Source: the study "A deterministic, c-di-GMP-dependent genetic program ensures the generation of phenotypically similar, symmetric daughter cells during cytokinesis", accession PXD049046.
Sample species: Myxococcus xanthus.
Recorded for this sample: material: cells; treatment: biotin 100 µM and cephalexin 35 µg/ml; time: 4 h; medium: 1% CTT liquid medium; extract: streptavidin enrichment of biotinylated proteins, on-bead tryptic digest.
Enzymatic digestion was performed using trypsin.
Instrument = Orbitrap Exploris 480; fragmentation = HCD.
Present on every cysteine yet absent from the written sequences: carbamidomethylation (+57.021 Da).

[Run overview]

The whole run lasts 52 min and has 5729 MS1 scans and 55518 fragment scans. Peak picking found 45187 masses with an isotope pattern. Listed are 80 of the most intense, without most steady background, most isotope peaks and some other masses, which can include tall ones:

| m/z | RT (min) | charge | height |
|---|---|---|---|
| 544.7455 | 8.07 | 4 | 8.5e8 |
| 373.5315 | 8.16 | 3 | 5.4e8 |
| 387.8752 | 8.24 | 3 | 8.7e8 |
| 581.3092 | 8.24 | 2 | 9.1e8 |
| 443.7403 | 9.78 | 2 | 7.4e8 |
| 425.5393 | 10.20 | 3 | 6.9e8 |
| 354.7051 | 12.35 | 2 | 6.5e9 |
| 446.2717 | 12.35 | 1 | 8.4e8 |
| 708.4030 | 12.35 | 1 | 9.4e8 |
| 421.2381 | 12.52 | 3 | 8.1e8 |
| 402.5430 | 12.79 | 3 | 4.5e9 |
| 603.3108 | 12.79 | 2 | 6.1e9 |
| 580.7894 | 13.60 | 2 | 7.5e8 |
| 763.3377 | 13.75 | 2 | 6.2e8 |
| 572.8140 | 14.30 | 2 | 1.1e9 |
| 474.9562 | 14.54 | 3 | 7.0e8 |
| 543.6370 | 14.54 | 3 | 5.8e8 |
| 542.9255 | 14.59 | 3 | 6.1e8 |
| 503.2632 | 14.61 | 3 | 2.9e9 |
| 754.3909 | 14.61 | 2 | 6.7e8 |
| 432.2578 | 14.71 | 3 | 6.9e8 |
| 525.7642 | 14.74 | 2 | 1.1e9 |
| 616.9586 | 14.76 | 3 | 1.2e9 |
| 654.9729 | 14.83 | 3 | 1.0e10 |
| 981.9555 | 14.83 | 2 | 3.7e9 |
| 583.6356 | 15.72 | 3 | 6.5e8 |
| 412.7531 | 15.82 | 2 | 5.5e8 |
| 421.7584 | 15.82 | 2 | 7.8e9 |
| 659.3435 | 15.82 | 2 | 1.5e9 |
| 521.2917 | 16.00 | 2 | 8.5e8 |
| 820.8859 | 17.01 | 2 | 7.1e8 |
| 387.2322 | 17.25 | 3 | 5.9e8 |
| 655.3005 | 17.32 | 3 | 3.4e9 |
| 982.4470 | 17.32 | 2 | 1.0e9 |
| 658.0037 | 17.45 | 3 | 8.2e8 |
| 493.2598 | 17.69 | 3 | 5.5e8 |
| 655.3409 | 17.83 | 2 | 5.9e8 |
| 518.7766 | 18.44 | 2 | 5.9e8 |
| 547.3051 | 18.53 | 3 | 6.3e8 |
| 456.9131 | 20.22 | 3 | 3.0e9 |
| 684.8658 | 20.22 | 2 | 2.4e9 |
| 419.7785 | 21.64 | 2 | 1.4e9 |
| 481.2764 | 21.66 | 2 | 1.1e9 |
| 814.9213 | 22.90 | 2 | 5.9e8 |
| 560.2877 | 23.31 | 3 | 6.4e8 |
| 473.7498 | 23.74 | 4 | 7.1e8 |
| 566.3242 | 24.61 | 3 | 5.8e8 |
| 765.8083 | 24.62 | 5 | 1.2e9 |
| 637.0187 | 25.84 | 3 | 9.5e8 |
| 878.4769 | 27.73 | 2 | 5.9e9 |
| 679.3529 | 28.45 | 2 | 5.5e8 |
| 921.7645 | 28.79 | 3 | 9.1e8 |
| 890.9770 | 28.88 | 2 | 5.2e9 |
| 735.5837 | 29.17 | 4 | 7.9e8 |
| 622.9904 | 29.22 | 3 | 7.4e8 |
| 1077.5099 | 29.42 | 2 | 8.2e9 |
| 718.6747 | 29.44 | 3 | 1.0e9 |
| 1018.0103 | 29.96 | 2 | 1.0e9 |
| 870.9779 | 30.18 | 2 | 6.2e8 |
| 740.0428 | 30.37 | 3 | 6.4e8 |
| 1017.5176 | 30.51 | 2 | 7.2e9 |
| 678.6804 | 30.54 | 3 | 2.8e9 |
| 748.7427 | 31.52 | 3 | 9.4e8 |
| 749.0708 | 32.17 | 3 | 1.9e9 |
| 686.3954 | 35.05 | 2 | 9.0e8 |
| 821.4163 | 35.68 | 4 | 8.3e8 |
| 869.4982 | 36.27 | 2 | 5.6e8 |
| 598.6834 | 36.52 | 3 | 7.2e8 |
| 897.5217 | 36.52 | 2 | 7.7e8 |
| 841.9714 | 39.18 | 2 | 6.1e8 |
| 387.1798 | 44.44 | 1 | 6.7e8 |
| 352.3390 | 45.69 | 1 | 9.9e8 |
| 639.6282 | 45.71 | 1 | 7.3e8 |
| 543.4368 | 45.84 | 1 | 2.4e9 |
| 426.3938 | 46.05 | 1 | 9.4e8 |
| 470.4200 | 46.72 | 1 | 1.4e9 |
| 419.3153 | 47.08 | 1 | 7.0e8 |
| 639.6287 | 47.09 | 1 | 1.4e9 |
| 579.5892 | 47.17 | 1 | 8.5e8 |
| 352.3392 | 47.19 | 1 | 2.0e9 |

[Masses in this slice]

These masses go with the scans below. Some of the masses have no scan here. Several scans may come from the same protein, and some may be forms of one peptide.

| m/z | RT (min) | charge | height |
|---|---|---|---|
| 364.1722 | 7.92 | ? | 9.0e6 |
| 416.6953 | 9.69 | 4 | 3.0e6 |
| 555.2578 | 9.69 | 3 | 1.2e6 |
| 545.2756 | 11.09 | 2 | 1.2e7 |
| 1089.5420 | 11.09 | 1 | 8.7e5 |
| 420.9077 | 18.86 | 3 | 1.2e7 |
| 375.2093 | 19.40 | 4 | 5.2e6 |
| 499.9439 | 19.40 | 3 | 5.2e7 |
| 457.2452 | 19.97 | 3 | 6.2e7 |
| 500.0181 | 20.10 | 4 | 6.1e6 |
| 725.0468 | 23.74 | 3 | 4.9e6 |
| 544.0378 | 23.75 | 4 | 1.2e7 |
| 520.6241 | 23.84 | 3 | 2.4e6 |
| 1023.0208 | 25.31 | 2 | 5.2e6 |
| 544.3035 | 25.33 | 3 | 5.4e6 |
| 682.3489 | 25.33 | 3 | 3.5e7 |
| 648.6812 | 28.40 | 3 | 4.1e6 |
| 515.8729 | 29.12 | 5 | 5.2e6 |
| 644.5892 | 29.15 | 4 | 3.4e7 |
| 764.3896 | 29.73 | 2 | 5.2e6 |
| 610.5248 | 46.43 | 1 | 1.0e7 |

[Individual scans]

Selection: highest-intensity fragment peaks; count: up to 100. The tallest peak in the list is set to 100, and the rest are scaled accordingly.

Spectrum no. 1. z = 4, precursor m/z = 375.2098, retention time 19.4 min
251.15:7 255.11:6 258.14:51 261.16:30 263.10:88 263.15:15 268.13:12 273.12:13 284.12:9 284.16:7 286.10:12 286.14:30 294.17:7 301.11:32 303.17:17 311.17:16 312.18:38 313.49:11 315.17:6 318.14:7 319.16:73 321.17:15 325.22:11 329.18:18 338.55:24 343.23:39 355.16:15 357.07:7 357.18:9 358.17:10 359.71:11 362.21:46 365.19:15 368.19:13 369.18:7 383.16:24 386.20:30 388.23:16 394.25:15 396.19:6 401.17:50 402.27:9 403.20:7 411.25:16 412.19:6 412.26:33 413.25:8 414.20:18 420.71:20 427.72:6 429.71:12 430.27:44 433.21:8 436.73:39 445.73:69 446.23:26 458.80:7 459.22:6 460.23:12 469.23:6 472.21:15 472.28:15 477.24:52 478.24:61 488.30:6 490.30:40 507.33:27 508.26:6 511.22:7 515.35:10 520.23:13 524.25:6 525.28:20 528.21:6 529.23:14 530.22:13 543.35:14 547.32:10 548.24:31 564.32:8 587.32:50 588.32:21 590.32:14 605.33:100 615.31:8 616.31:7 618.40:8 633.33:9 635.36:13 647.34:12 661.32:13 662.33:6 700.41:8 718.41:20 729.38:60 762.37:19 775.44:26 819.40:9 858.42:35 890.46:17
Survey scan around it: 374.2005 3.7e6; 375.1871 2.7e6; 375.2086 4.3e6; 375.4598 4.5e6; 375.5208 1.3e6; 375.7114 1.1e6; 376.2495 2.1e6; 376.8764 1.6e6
Fragment assignments:
y8+++	319.16
y8++	478.24
y6	729.38
b4	430.27
y2	312.18
y7	858.42
b4-H2O	412.26
y4	525.28
y7-H2O++	420.71
y3	411.25
y6++	365.19
y4++	263.15
b5	543.35
y7++	429.71
a5	515.35
a4	402.27
internal PEG	284.12
y2-H2O	294.17
y4-NH3	508.26
y8-H2O++	469.23
Ranked matches:
1) KLSTLPEGFNVHR: 0.98
From: oxoglutarate dehydrogenase (succinyl-transferring) (sucA, Q1CZK3)

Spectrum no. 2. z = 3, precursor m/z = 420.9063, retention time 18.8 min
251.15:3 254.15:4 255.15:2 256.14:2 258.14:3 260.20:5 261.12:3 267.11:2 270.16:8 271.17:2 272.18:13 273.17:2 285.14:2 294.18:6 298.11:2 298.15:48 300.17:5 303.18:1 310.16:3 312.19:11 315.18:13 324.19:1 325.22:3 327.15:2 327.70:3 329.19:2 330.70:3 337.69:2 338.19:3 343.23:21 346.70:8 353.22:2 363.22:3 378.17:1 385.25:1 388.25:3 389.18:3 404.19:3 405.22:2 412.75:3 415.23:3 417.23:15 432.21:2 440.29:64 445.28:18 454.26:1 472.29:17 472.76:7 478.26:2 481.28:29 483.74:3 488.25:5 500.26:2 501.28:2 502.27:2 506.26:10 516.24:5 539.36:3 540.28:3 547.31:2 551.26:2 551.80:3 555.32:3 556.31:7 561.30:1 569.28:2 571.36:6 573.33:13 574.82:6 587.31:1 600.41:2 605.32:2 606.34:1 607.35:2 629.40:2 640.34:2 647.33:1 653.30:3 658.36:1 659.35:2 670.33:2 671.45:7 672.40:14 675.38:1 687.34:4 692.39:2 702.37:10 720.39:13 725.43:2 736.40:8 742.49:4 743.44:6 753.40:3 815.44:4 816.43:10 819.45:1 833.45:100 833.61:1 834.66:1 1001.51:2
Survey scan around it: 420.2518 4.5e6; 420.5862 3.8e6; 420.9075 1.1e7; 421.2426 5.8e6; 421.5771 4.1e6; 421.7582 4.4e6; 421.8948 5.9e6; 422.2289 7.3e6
Fragment assignments:
y8	833.45
y9++	481.28
y5	445.28
y8++	417.23
a2	272.18
y6	573.33
b6	816.43
y7	736.40
y6-NH3	556.31
y9-NH3++	472.76
b2	300.17
y2	260.20
internal PYQ	389.18
y4	388.25
parent-NH3+++	415.23
b9	1001.51
Ranked matches:
1) LWKPYQGGALK: 0.99
From: oxoglutarate dehydrogenase (succinyl-transferring) (sucA, Q1CZK3)

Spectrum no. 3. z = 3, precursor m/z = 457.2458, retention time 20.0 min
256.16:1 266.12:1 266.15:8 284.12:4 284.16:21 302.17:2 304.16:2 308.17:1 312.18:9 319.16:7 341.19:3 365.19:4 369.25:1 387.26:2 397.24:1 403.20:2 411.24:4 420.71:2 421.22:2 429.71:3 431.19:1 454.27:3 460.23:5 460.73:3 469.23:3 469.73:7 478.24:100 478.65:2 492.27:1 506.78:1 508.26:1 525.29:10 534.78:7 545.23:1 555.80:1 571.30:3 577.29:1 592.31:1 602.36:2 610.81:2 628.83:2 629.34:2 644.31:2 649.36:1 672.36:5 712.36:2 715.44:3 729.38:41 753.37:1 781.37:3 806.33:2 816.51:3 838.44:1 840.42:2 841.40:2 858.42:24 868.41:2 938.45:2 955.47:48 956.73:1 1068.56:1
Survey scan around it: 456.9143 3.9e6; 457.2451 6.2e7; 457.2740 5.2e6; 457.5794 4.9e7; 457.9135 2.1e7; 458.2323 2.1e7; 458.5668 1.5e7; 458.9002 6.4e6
Relative to scan 1, the neutral mass is about 128.09 Da lighter. The peaks in common include scan 1's y2, y3, y4, y6, y6++, y7, y7++ and y8++. Shifted by that mass: scan 1's b4 to 302.17 (b3 here).
Fragment assignments:
y8++	478.24
y8	955.47
y6	729.38
y7	858.42
b3-H2O	284.16
y4	525.29
y2	312.18
y9++	534.78
y8-NH3++	469.73
y5	672.36
y3	411.24
internal PEG	284.12
y6++	365.19
y7++	429.71
y8-H2O++	469.23
y8-NH3	938.45
y7-NH3	841.40
b3	302.17
y7-H2O++	420.71
y11++	628.83
internal PEGFNV	644.31
y4-NH3	508.26
y9	1068.56
internal PEGF	431.19
b4-H2O	397.24
Ranked matches:
1) LSTLPEGFNVHR: 0.99
From: oxoglutarate dehydrogenase (succinyl-transferring) (sucA, Q1CZK3)

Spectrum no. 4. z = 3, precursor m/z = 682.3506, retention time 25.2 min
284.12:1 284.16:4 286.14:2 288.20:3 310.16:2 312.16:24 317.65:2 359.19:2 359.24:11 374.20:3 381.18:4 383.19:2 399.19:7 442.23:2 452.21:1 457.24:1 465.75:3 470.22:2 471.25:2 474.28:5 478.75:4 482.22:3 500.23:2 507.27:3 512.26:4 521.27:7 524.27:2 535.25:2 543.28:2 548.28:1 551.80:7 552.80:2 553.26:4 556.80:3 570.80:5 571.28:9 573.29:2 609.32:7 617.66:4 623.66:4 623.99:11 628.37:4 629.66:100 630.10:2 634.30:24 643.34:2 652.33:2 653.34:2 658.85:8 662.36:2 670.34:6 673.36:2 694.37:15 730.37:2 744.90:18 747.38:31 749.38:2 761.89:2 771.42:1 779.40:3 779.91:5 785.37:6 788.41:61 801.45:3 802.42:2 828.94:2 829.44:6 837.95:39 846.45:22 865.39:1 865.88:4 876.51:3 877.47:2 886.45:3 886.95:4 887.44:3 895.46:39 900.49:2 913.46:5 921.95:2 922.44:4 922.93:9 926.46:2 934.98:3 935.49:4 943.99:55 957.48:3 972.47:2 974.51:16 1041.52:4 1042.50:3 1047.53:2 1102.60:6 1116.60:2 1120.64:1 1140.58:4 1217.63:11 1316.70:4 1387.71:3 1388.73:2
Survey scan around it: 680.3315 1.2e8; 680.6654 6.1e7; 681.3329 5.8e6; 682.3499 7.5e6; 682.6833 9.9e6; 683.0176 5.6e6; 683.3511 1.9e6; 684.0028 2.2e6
Fragment assignments:
y17+++	629.66
y14++	788.41
y17++	943.99
y16++	895.46
y15++	837.95
y6	747.38
y5	634.30
internal PDV	312.16
y7	846.45
y13++	744.90
y8	974.51
y12++	694.37
y10	1217.63
y3	359.24
internal PDVSTA	571.28
y11++	658.85
internal PDVS	399.19
y10++	609.32
y9++	551.80
y9	1102.60
y14-NH3++	779.91
y11	1316.70
y16-NH3++	886.95
y8-H2O++	478.75
y14-H2O++	779.40
y6++	374.20
y17-H2O++	934.98
y2	288.20
y16-H2O++	886.45
y8-NH3	957.48
internal PDVST	500.23
internal VDKQ	471.25
internal VSTA	359.19
internal AVD	286.14
y5++	317.65
b5	470.22
internal APDV	383.19
y15-H2O++	828.94
y4-NH3	457.24
internal APD	284.12
b5-H2O	452.21
Ranked matches:
1) SAPDVSTAVDKQVLCDALR: 0.99
From: oxoglutarate dehydrogenase (succinyl-transferring) (sucA, Q1CZK3)

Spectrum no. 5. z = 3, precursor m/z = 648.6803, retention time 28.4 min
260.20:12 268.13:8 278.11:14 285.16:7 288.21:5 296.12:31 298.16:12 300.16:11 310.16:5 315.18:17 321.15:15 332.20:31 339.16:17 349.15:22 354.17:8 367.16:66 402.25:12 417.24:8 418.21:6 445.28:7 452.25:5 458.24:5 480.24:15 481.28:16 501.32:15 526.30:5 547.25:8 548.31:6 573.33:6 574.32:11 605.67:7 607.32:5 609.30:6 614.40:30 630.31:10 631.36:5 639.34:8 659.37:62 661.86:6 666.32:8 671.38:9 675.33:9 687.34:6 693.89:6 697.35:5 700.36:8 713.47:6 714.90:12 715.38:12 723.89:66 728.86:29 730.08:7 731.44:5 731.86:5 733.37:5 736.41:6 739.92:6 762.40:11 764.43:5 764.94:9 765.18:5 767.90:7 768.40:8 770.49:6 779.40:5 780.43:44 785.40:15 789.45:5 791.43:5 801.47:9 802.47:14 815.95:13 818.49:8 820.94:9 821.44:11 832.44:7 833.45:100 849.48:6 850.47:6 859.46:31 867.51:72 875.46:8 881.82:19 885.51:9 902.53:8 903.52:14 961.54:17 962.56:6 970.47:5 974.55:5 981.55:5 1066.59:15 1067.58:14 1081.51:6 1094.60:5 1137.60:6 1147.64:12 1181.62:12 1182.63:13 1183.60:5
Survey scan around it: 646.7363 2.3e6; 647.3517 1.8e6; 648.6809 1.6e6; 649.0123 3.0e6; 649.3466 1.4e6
Against scan 2, the neutral mass is about 683.32 Da heavier. Shared peaks include scan 2's y2, y5, y6, y7, y8, y8++ and y9++.
Fragment assignments:
y8	833.45
y13++	723.89
b4-H2O	367.16
y12++	659.37
y14++	780.43
b3-H2O	296.12
y16++	859.46
internal YQG	349.15
y9	961.54
internal WK	315.18
y9++	481.28
b5-H2O	480.24
y15++	815.95
y13-NH3++	715.38
y2	260.20
y13-H2O++	714.90
y10	1147.64
y10++	574.32
b7-H2O	666.32
y8++	417.24
y5	445.28
y17+++	605.67
y7	736.41
y6	573.33
y16-H2O++	850.47
b8-H2O	779.40
Ranked matches:
1) EPSALEGLWKPYQGGALK: 0.99
From: oxoglutarate dehydrogenase (succinyl-transferring) (sucA, Q1CZK3)

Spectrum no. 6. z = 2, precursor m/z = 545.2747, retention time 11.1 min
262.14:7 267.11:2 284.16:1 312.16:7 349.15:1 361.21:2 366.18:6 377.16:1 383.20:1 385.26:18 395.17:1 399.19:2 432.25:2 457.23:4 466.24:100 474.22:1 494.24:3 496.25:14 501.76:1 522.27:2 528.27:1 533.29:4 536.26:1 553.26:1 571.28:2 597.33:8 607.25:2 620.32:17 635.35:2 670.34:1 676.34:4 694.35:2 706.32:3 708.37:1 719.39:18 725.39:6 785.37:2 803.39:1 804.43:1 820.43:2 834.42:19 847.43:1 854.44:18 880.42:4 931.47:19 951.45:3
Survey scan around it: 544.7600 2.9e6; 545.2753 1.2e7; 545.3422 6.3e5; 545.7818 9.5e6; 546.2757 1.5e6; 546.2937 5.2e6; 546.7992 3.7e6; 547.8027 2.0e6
Relative to scan 4, the neutral mass is about 955.50 Da lighter. Shifted by that mass, divided by the ion's charge: that scan's y10 to 262.14 (y2 here), y11 to 361.21 (y3 here), y17++ to 466.24 (y9++ here).
Fragment assignments:
y9++	466.24
y8	834.42
y9	931.47
y7	719.39
y6	620.32
internal PDV	312.16
y2	262.14
y5	533.29
y9-H2O++	457.23
internal PDVSTA	571.28
y4	432.25
y3	361.21
internal PDVS	399.19
y10++	501.76
Ranked matches:
1) SAPDVSTAVDK: 0.99
From: oxoglutarate dehydrogenase (succinyl-transferring) (sucA, Q1CZK3)
Looks chimeric with: VHEQPDPLR [z=2] - b3 366.18, y3 385.26, b4 494.24, y5 597.33, b6 706.32, y6 725.39, y7 854.44

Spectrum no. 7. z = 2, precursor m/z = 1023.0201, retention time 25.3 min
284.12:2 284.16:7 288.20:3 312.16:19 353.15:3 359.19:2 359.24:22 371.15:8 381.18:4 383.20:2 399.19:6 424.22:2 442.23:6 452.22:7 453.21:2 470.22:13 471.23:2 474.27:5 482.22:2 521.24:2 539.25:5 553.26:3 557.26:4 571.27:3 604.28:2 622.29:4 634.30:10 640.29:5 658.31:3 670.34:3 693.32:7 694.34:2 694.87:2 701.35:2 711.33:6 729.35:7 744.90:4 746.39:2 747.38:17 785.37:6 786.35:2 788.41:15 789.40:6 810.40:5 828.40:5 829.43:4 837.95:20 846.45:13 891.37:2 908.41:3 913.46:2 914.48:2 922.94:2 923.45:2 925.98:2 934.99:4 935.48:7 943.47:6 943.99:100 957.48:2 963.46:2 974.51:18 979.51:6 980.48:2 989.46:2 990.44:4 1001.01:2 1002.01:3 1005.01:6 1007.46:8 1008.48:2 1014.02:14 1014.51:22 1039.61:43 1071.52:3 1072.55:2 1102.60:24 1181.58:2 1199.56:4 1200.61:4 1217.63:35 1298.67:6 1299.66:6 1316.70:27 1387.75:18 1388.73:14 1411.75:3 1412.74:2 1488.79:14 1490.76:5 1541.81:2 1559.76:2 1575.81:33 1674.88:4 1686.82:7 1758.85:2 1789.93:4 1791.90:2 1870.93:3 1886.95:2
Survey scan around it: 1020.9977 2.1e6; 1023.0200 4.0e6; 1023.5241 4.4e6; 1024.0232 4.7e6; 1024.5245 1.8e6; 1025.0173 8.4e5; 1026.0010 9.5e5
Same neutral mass as scan 4, in a different charge state and at about the same time. The peaks in common include scan 4's y8, y9, y10, y11, y13++, y14++, y15++ and y17++.
Fragment assignments:
y17++	943.99
y10	1217.63
y14	1575.81
y11	1316.70
y9	1102.60
y3	359.24
parent-NH3++	1014.51
y15++	837.95
internal PDV	312.16
y12	1387.75
y8	974.51
y6	747.38
y14++	788.41
y13	1488.79
parent-H2O++	1014.02
b5	470.22
y7	846.45
y5	634.30
b4	371.15
y17-NH3++	935.48
b8	729.35
b16	1686.82
b5-H2O	452.22
b8-H2O	711.33
internal PDVS	399.19
a5	442.23
y11-NH3	1299.66
y18++	979.51
b13	1298.67
y4	474.27
b9-H2O	810.40
b6-H2O	539.25
b7-H2O	640.29
b9	828.40
y13++	744.90
y17-H2O++	934.99
y16	1789.93
b6	557.26
y7-NH3	829.43
y10-NH3	1200.61
y15	1674.88
b4-H2O	353.15
b7	658.31
internal PDVSTA	571.27
b14	1411.75
b18	1870.93
y2	288.20
b11	1071.52
b12-H2O	1181.58
y17	1886.95
internal APD	284.12
a8	701.35
y8-NH3	957.48
internal VSTA	359.19
Ranked matches:
1) SAPDVSTAVDKQVLCDALR: 0.99
From: oxoglutarate dehydrogenase (succinyl-transferring) (sucA, Q1CZK3)

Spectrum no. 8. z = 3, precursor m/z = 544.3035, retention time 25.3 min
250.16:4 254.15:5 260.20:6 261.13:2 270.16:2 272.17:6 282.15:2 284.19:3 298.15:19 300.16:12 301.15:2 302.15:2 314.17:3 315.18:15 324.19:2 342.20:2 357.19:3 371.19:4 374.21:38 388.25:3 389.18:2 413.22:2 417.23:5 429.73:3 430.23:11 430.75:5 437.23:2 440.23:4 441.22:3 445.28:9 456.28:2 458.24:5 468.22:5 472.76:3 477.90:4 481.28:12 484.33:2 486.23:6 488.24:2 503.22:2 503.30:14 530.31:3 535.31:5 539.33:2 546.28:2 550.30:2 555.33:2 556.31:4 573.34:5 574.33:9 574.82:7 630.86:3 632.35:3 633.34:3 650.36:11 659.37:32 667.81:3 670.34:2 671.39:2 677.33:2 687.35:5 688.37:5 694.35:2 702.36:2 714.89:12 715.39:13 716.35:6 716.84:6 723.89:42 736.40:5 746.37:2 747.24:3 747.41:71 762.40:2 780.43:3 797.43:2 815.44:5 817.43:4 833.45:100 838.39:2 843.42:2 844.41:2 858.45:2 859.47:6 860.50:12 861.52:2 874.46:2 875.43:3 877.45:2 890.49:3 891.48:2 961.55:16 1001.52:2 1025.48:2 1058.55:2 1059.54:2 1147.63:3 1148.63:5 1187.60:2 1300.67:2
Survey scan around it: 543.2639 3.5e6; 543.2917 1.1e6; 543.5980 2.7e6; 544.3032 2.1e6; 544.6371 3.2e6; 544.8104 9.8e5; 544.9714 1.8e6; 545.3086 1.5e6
Relative to scan 5, this peptide measures about 313.13 Da lighter. Shared peaks include scan 5's y8++, y9, y9++, y10, y10++, y12++, y13++ and y14++.
Fragment assignments:
y8	833.45
y13++	723.89
y12++	659.37
y9	961.55
internal WK	315.18
y13-NH3++	715.39
y9++	481.28
y13-H2O++	714.89
internal LEG	300.16
y5	445.28
y10++	574.33
y2	260.20
y6	573.34
y8++	417.23
y10 M+1	1148.63
y7	736.40
y6-NH3	556.31
b4	371.19
y10	1147.63
internal GLW	357.19
y9-NH3++	472.76
y11++	630.86
b3	314.17
y4	388.25
y14++	780.43
b12	1300.67
b6	670.34
b9	1058.55
internal PYQ	389.18
internal PY	261.13
internal LEG-H2O	282.15
Ranked matches:
1) ALEGLWKPYQGGALK: 0.99
From: oxoglutarate dehydrogenase (succinyl-transferring) (sucA, Q1CZK3)

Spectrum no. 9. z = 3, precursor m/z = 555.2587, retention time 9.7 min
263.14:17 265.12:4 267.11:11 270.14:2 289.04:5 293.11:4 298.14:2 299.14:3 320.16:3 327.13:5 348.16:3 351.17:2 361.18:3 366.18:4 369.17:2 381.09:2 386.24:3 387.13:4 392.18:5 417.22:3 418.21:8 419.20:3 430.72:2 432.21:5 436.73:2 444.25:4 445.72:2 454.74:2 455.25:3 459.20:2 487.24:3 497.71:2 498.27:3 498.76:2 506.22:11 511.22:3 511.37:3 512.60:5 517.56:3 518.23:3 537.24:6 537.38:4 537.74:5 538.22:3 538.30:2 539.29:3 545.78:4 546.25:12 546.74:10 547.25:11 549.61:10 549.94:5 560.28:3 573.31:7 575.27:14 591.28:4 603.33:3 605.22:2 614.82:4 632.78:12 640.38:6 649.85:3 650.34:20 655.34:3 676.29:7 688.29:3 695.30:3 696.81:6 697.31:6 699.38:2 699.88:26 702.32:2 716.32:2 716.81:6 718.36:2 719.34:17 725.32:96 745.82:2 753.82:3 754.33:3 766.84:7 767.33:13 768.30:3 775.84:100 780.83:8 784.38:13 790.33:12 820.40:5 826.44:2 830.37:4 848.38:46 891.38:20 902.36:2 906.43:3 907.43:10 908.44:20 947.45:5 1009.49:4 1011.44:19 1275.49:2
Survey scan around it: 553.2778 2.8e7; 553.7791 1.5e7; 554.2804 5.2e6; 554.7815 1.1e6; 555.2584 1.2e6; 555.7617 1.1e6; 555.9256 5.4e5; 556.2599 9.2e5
Fragment assignments:
y13++	775.84
y12++	725.32
y9++	575.27
y13-NH3++	767.33
y10++	632.78
y13-H2O++	766.84
y12-NH3++	716.81
y11++ M+1	697.31
y11++	696.81
y11-NH3++	688.29
y13+++	517.56
y7++	430.72
y12-H2O++	716.32
Ranked matches:
1) ITGQDCERGTFSHR: 0.90
From: oxoglutarate dehydrogenase (succinyl-transferring) (sucA, Q1CZK3)
Looks chimeric with: AFTNEEGGER [z=2] - b3 320.16, y3 361.18, y4 418.21, y5 547.25, y6 676.29, y7 790.33, y8 891.38

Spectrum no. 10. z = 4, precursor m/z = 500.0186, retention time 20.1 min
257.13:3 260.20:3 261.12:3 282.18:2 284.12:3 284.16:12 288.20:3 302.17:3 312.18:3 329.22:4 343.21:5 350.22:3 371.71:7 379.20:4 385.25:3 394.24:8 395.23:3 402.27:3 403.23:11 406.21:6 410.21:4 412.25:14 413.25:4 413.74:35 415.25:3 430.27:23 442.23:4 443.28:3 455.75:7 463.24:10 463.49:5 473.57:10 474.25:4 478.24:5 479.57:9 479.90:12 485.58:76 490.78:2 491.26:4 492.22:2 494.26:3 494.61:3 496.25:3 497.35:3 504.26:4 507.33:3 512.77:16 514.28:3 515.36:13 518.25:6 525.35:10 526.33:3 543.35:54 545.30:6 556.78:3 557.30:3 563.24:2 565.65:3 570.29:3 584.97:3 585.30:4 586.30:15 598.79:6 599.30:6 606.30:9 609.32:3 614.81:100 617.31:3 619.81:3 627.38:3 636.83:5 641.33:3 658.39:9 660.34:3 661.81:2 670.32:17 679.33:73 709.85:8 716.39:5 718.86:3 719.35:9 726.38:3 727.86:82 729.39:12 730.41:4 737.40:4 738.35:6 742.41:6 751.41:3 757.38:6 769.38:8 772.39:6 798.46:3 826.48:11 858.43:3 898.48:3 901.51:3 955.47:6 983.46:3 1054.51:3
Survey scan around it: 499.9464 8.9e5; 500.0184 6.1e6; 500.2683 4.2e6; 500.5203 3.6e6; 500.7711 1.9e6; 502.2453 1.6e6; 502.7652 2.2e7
Against scan 1, the neutral mass is about 499.24 Da heavier. Shared peaks include that scan's b4 and b5. Moved by the same mass, divided by the ion's charge: scan 1's y4++ to 512.77 (y8++ here), y6++ to 614.81 (y10++ here), y7++ to 679.33 (y11++ here), y8++ to 727.86 (y12++ here), y8+++ to 485.58 (y12+++ here).
Fragment assignments:
y10++	614.81
y12++	727.86
y12+++	485.58
y11++	679.33
b5	543.35
b4	430.27
y11-H2O++	670.32
y8++	512.77
y9++	586.30
b4-H2O	412.25
a5	515.36
internal LST-H2O	284.16
y3	403.23
y10-NH3++	606.30
y12-NH3++	719.35
y7++	455.75
y4	518.25
y6++	406.21
y10+++	410.21
y8-NH3++	504.26
b3	329.22
internal LST	302.17
y12-H2O++	718.86
a4	402.27
b5-NH3	526.33
internal PEG	284.12
internal LSTL	415.25
Ranked matches:
1) KLSTLPEGFNVHRDVER: 0.99
From: oxoglutarate dehydrogenase (succinyl-transferring) (sucA, Q1CZK3)

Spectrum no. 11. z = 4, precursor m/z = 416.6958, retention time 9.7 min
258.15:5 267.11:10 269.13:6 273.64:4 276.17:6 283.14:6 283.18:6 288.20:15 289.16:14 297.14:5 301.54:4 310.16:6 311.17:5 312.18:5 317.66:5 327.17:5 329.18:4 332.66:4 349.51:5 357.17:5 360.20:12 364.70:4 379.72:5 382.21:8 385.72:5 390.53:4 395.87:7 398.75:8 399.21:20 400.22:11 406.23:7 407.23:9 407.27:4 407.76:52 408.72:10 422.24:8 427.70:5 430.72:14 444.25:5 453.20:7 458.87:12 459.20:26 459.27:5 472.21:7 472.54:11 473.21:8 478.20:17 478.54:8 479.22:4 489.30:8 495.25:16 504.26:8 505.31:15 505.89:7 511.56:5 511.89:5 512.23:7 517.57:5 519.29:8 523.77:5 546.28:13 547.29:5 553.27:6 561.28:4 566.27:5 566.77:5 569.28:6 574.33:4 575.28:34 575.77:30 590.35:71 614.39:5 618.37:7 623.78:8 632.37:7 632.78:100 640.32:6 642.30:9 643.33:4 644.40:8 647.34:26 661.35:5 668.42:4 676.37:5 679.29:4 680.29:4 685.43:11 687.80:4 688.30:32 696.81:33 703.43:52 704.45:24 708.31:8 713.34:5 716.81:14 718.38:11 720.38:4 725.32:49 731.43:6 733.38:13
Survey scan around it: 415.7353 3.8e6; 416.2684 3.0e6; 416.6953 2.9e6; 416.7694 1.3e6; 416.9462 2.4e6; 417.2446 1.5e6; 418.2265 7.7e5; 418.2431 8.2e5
Same neutral mass as scan 9, at another charge and at about the same time. The peaks in common include that scan's y7++, y10++, y11++, y12++ and y13+++.
Fragment assignments:
y10++	632.78
y12++	725.32
y11++	696.81
y11-NH3++	688.30
y5	647.34
y3	399.21
y8++	495.25
y7++	430.72
y12-NH3++	716.81
y4	546.28
b4	400.22
internal TFSH	473.21
b4-H2O	382.21
y10-H2O++	623.78
b8-NH3++	472.21
y13+++	517.57
y2	312.18
y4++	273.64
y11-H2O++	687.80
Ranked matches:
1) ITGQDCERGTFSHR: 0.99
From: oxoglutarate dehydrogenase (succinyl-transferring) (sucA, Q1CZK3)

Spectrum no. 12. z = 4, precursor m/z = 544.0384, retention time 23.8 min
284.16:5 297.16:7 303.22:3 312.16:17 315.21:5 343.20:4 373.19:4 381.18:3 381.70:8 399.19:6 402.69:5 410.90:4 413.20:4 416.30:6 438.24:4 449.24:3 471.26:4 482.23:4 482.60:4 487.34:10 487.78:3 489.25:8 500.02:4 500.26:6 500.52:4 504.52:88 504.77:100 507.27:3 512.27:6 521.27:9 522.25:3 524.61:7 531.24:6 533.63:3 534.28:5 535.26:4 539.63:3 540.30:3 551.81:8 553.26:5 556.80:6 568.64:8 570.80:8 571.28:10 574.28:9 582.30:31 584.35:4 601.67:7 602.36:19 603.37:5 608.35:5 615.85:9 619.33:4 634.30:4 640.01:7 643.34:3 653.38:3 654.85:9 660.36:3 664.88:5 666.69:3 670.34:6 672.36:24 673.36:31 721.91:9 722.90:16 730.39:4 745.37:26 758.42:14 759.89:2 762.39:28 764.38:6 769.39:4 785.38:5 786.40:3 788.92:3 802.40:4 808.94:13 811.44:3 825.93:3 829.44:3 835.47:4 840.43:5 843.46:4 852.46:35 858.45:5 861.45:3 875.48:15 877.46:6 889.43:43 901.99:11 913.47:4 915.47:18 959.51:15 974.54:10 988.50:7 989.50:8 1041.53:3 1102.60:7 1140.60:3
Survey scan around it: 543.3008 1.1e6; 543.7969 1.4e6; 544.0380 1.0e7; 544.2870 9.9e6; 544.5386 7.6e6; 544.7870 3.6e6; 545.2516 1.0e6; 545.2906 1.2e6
Compared with scan 4, the neutral mass is about 128.09 Da heavier. Moved by the same mass, divided by the ion's charge: scan 4's y2 to 416.30 (y3 here), y3 to 487.34 (y4 here), y5 to 762.39 (y6 here), y5++ to 381.70 (y6++ here), y6 to 875.48 (y7 here).
Fragment assignments:
y18++++ M+1	504.77
y18++++	504.52
y15++	852.46
y11++	673.36
y6	762.39
y6-NH3	745.37
y18+++	672.36
y5	602.36
internal PDV	312.16
y12++	722.90
y7	875.48
y17++	959.51
y13++	758.42
y14++	808.94
y16++	901.99
y4	487.34
y8	974.54
y10++	615.85
y6++	381.70
y9++	551.81
y15+++	568.64
y17+++	640.01
y9	1102.60
y16+++	601.67
internal PDVS	399.19
y3	416.30
y7-NH3	858.45
y15-H2O++	843.46
internal VDKQ	471.26
internal VDK	343.20
y10+++	410.90
y6-NH3++	373.19
y7++	438.24
y5-H2O	584.35
y14+++	539.63
y11+++	449.24
y8++	487.78
y2	303.22
Ranked matches:
1) SAPDVSTAVDKQVLCDALRK: 0.99
From: oxoglutarate dehydrogenase (succinyl-transferring) (sucA, Q1CZK3)

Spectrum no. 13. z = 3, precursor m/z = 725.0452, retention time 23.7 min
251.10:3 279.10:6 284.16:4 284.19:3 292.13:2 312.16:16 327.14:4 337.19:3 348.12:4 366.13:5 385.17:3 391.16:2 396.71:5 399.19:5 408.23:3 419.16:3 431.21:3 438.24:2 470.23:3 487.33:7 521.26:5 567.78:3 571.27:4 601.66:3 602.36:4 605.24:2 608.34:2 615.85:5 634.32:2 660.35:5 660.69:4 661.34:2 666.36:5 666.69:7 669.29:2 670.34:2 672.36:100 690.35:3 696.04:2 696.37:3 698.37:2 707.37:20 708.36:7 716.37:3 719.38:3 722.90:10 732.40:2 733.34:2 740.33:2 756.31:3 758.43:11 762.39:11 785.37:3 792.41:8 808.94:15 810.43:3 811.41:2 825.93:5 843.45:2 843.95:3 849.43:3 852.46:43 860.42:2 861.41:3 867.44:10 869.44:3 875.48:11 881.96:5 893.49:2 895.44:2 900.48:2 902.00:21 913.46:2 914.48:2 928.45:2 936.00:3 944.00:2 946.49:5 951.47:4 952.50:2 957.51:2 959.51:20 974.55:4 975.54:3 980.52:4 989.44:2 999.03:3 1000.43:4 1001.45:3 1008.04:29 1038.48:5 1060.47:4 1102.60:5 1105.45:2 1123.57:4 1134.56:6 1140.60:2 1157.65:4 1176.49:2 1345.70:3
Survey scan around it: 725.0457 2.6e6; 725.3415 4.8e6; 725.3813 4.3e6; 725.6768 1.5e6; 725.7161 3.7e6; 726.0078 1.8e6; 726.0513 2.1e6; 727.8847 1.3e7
Same neutral mass as scan 12, at another charge and at about the same time. The peaks in common include that scan's y9, y10++, y12++, y14++, y15++, y16++, y17++ and y18+++.
Fragment assignments:
y18+++	672.36
y15++	852.46
y18++	1008.04
y16++	902.00
y17++	959.51
internal PDV	312.16
y14++	808.94
y7	875.48
y6	762.39
y12++	722.90
y4	487.33
y9	1102.60
internal PDVS	399.19
y10++	615.85
y8	974.55
y5	602.36
internal PDVSTA	571.27
y15-NH3++	843.95
y18-H2O++	999.03
b5	470.23
parent-NH3+++	719.38
y16-NH3++	893.49
y7++	438.24
y15-H2O++	843.45
y8-NH3	957.51
Ranked matches:
1) SAPDVSTAVDKQVLCDALRK: 0.99
From: oxoglutarate dehydrogenase (succinyl-transferring) (sucA, Q1CZK3)

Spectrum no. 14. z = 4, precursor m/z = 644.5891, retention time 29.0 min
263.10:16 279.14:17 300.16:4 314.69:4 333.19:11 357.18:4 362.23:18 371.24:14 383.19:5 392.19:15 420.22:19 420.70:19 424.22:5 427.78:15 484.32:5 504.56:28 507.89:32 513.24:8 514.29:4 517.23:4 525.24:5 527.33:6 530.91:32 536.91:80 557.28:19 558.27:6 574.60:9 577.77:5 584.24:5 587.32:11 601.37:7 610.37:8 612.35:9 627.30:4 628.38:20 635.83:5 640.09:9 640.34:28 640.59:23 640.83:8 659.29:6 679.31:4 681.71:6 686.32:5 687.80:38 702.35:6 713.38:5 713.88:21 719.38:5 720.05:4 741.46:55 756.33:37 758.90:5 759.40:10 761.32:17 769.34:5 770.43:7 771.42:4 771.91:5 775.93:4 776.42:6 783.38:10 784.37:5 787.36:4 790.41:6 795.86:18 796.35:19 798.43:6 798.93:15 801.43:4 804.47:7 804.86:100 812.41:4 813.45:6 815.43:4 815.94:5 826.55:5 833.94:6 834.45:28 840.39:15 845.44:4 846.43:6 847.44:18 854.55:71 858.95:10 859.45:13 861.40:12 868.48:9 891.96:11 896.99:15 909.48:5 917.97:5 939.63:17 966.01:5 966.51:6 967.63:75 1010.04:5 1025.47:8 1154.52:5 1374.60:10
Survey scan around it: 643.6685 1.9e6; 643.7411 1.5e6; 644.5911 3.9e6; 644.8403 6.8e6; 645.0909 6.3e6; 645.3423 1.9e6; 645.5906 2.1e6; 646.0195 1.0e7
Fragment assignments:
y15++	804.86
y15+++	536.91
b9	967.63
b8	854.55
b7	741.46
y13++	687.80
y14++	756.33
parent-NH3++++	640.34
y14+++	504.56
parent-NH3++++ M+1	640.59
b6	628.38
y15-NH3++	796.35
y5	557.28
y4	420.22
y8++	420.70
b7-H2O++	362.23
y15-H2O++	795.86
a9	939.63
y5++	279.14
b8++	427.78
b17++	896.99
y7++	392.19
y8	840.39
b7++	371.24
y16++	861.40
y3	333.19
y13	1374.60
y7	783.38
parent-H2O++++	640.09
y16+++	574.60
b16++	868.48
b6-H2O	610.37
y10	1025.47
y10++	513.24
b11++	601.37
b5	527.33
y12++	659.29
b9++	484.32
y6	686.32
b20+++	719.38
b19++	1010.04
y11++	577.77
internal PHGYE	584.24
y7-H2O++	383.19
a8	826.55
y11	1154.52
b14++	775.93
b6++	314.69
Ranked matches:
1) RLSGLTLLLPHGYEGQGPEHSSAR: 0.99
From: oxoglutarate dehydrogenase (succinyl-transferring) (sucA, Q1CZK3)

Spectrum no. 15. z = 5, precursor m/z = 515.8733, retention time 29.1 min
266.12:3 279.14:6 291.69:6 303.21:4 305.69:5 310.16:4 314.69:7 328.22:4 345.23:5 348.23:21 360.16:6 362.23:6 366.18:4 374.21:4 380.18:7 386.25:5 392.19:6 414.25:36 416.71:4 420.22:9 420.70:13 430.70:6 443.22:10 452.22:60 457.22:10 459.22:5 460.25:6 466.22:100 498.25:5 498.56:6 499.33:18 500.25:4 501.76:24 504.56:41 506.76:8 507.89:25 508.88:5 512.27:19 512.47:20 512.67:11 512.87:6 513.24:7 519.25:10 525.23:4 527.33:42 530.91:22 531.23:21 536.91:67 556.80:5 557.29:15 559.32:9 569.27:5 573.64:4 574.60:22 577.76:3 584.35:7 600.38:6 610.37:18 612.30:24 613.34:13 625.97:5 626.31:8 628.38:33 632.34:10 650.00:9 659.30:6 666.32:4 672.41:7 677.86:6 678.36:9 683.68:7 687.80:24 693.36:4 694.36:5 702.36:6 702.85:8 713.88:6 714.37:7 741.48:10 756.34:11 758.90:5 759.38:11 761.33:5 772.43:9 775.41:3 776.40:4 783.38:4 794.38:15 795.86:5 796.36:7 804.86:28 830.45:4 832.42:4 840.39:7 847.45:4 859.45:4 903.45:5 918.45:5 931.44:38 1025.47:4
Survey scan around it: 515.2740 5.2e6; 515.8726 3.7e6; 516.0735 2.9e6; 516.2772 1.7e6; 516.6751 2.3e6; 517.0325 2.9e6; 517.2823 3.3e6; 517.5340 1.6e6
Same neutral mass as scan 14, in a different charge state and at about the same time. Shared peaks include scan 14's y11++, y12++, y13++, y14++, y14+++, y15++, y15+++ and y16+++.
Fragment assignments:
y15+++	536.91
b5	527.33
y14+++	504.56
b4	414.25
b6	628.38
y15++	804.86
y17+++	612.30
y13++	687.80
y16+++	574.60
parent-NH3^5	512.47
parent-H2O^5	512.27
b6-H2O	610.37
a5	499.33
y5	557.29
y8++	420.70
y14++	756.34
parent-NH3^5 M+1	512.67
y18+++	650.00
y4	420.22
y8	840.39
y15-NH3++	796.36
b6++	314.69
y10++	513.24
y19+++	683.68
y5++	279.14
parent-NH3^5 M+2	512.87
y12++	659.30
a6	600.38
b7-H2O++	362.23
y7++	392.19
y15-H2O++	795.86
a4	386.25
b6-H2O++	305.69
internal LTL	328.22
y7	783.38
y10	1025.47
y11++	577.76
Ranked matches:
1) RLSGLTLLLPHGYEGQGPEHSSAR: 0.99
From: oxoglutarate dehydrogenase (succinyl-transferring) (sucA, Q1CZK3)

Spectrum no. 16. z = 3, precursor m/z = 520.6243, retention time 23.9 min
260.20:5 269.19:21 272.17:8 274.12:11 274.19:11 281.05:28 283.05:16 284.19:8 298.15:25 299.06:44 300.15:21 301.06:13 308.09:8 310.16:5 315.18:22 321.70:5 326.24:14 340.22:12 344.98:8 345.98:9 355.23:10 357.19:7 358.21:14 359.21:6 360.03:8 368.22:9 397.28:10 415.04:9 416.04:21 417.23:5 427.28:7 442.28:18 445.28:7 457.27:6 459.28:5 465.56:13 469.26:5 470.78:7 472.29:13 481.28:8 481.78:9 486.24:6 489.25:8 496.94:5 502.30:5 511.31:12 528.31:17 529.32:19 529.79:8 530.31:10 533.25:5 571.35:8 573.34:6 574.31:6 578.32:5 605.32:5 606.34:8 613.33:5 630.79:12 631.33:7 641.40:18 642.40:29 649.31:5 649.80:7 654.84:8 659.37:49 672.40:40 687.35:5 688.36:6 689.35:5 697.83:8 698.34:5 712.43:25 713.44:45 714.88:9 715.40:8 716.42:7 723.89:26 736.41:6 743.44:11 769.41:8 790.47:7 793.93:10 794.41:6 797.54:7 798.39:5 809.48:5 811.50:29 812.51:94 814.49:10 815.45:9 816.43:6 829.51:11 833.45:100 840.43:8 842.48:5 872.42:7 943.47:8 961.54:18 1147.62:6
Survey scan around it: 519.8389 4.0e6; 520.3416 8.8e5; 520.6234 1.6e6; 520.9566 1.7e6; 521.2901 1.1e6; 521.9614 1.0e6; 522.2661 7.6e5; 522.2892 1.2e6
Compared with scan 8, this peptide measures about 71.04 Da lighter. Recurring here: scan 8's y8, y8++, y9, y9++, y10, y10++, y12++ and y13++. Moved by the same mass: that scan's b4 to 300.15 (b3 here).
Fragment assignments:
y8	833.45
y12++	659.37
y13++	723.89
b3	300.15
y9	961.54
y13-H2O++	714.88
y9++ M+1	481.78
y9++	481.28
internal GLW	357.19
y5	445.28
y7	736.41
y10++	574.31
y6	573.34
y10	1147.62
y8-NH3	816.43
y8++	417.23
y2	260.20
Ranked matches:
1) LEGLWKPYQGGALK: 0.99
From: oxoglutarate dehydrogenase (succinyl-transferring) (sucA, Q1CZK3)

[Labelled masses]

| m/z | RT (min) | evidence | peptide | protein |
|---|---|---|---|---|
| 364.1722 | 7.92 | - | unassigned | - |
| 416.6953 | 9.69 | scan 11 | ITGQDCERGTFSHR | sucA |
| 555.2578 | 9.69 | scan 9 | ITGQDCERGTFSHR | sucA |
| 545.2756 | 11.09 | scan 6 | SAPDVSTAVDK | sucA |
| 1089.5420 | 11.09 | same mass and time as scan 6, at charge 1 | SAPDVSTAVDK | sucA |
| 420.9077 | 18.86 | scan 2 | LWKPYQGGALK | sucA |
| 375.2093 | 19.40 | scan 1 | KLSTLPEGFNVHR | sucA |
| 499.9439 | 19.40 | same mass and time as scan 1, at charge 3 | KLSTLPEGFNVHR | sucA |
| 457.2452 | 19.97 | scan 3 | LSTLPEGFNVHR | sucA |
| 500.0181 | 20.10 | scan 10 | KLSTLPEGFNVHRDVER | sucA |
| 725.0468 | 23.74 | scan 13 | SAPDVSTAVDKQVLCDALRK | sucA |
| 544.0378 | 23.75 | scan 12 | SAPDVSTAVDKQVLCDALRK | sucA |
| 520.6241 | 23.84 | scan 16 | LEGLWKPYQGGALK | sucA |
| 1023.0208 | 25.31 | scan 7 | SAPDVSTAVDKQVLCDALR | sucA |
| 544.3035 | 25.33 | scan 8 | ALEGLWKPYQGGALK | sucA |
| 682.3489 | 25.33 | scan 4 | SAPDVSTAVDKQVLCDALR | sucA |
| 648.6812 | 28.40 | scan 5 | EPSALEGLWKPYQGGALK | sucA |
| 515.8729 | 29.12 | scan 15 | RLSGLTLLLPHGYEGQGPEHSSAR | sucA |
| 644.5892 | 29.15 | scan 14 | RLSGLTLLLPHGYEGQGPEHSSAR | sucA |
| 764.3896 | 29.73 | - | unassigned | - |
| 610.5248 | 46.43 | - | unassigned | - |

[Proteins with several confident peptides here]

- Scans 1, 2, 3, 4, 5, 6, 7, 8, 9, 10, 11, 12, 13, 14, 15 and 16: 12 peptides of oxoglutarate dehydrogenase (succinyl-transferring) (sucA, Q1CZK3). These scans cover residues 544-597, 634-647 and 733-756 of its 963 residues.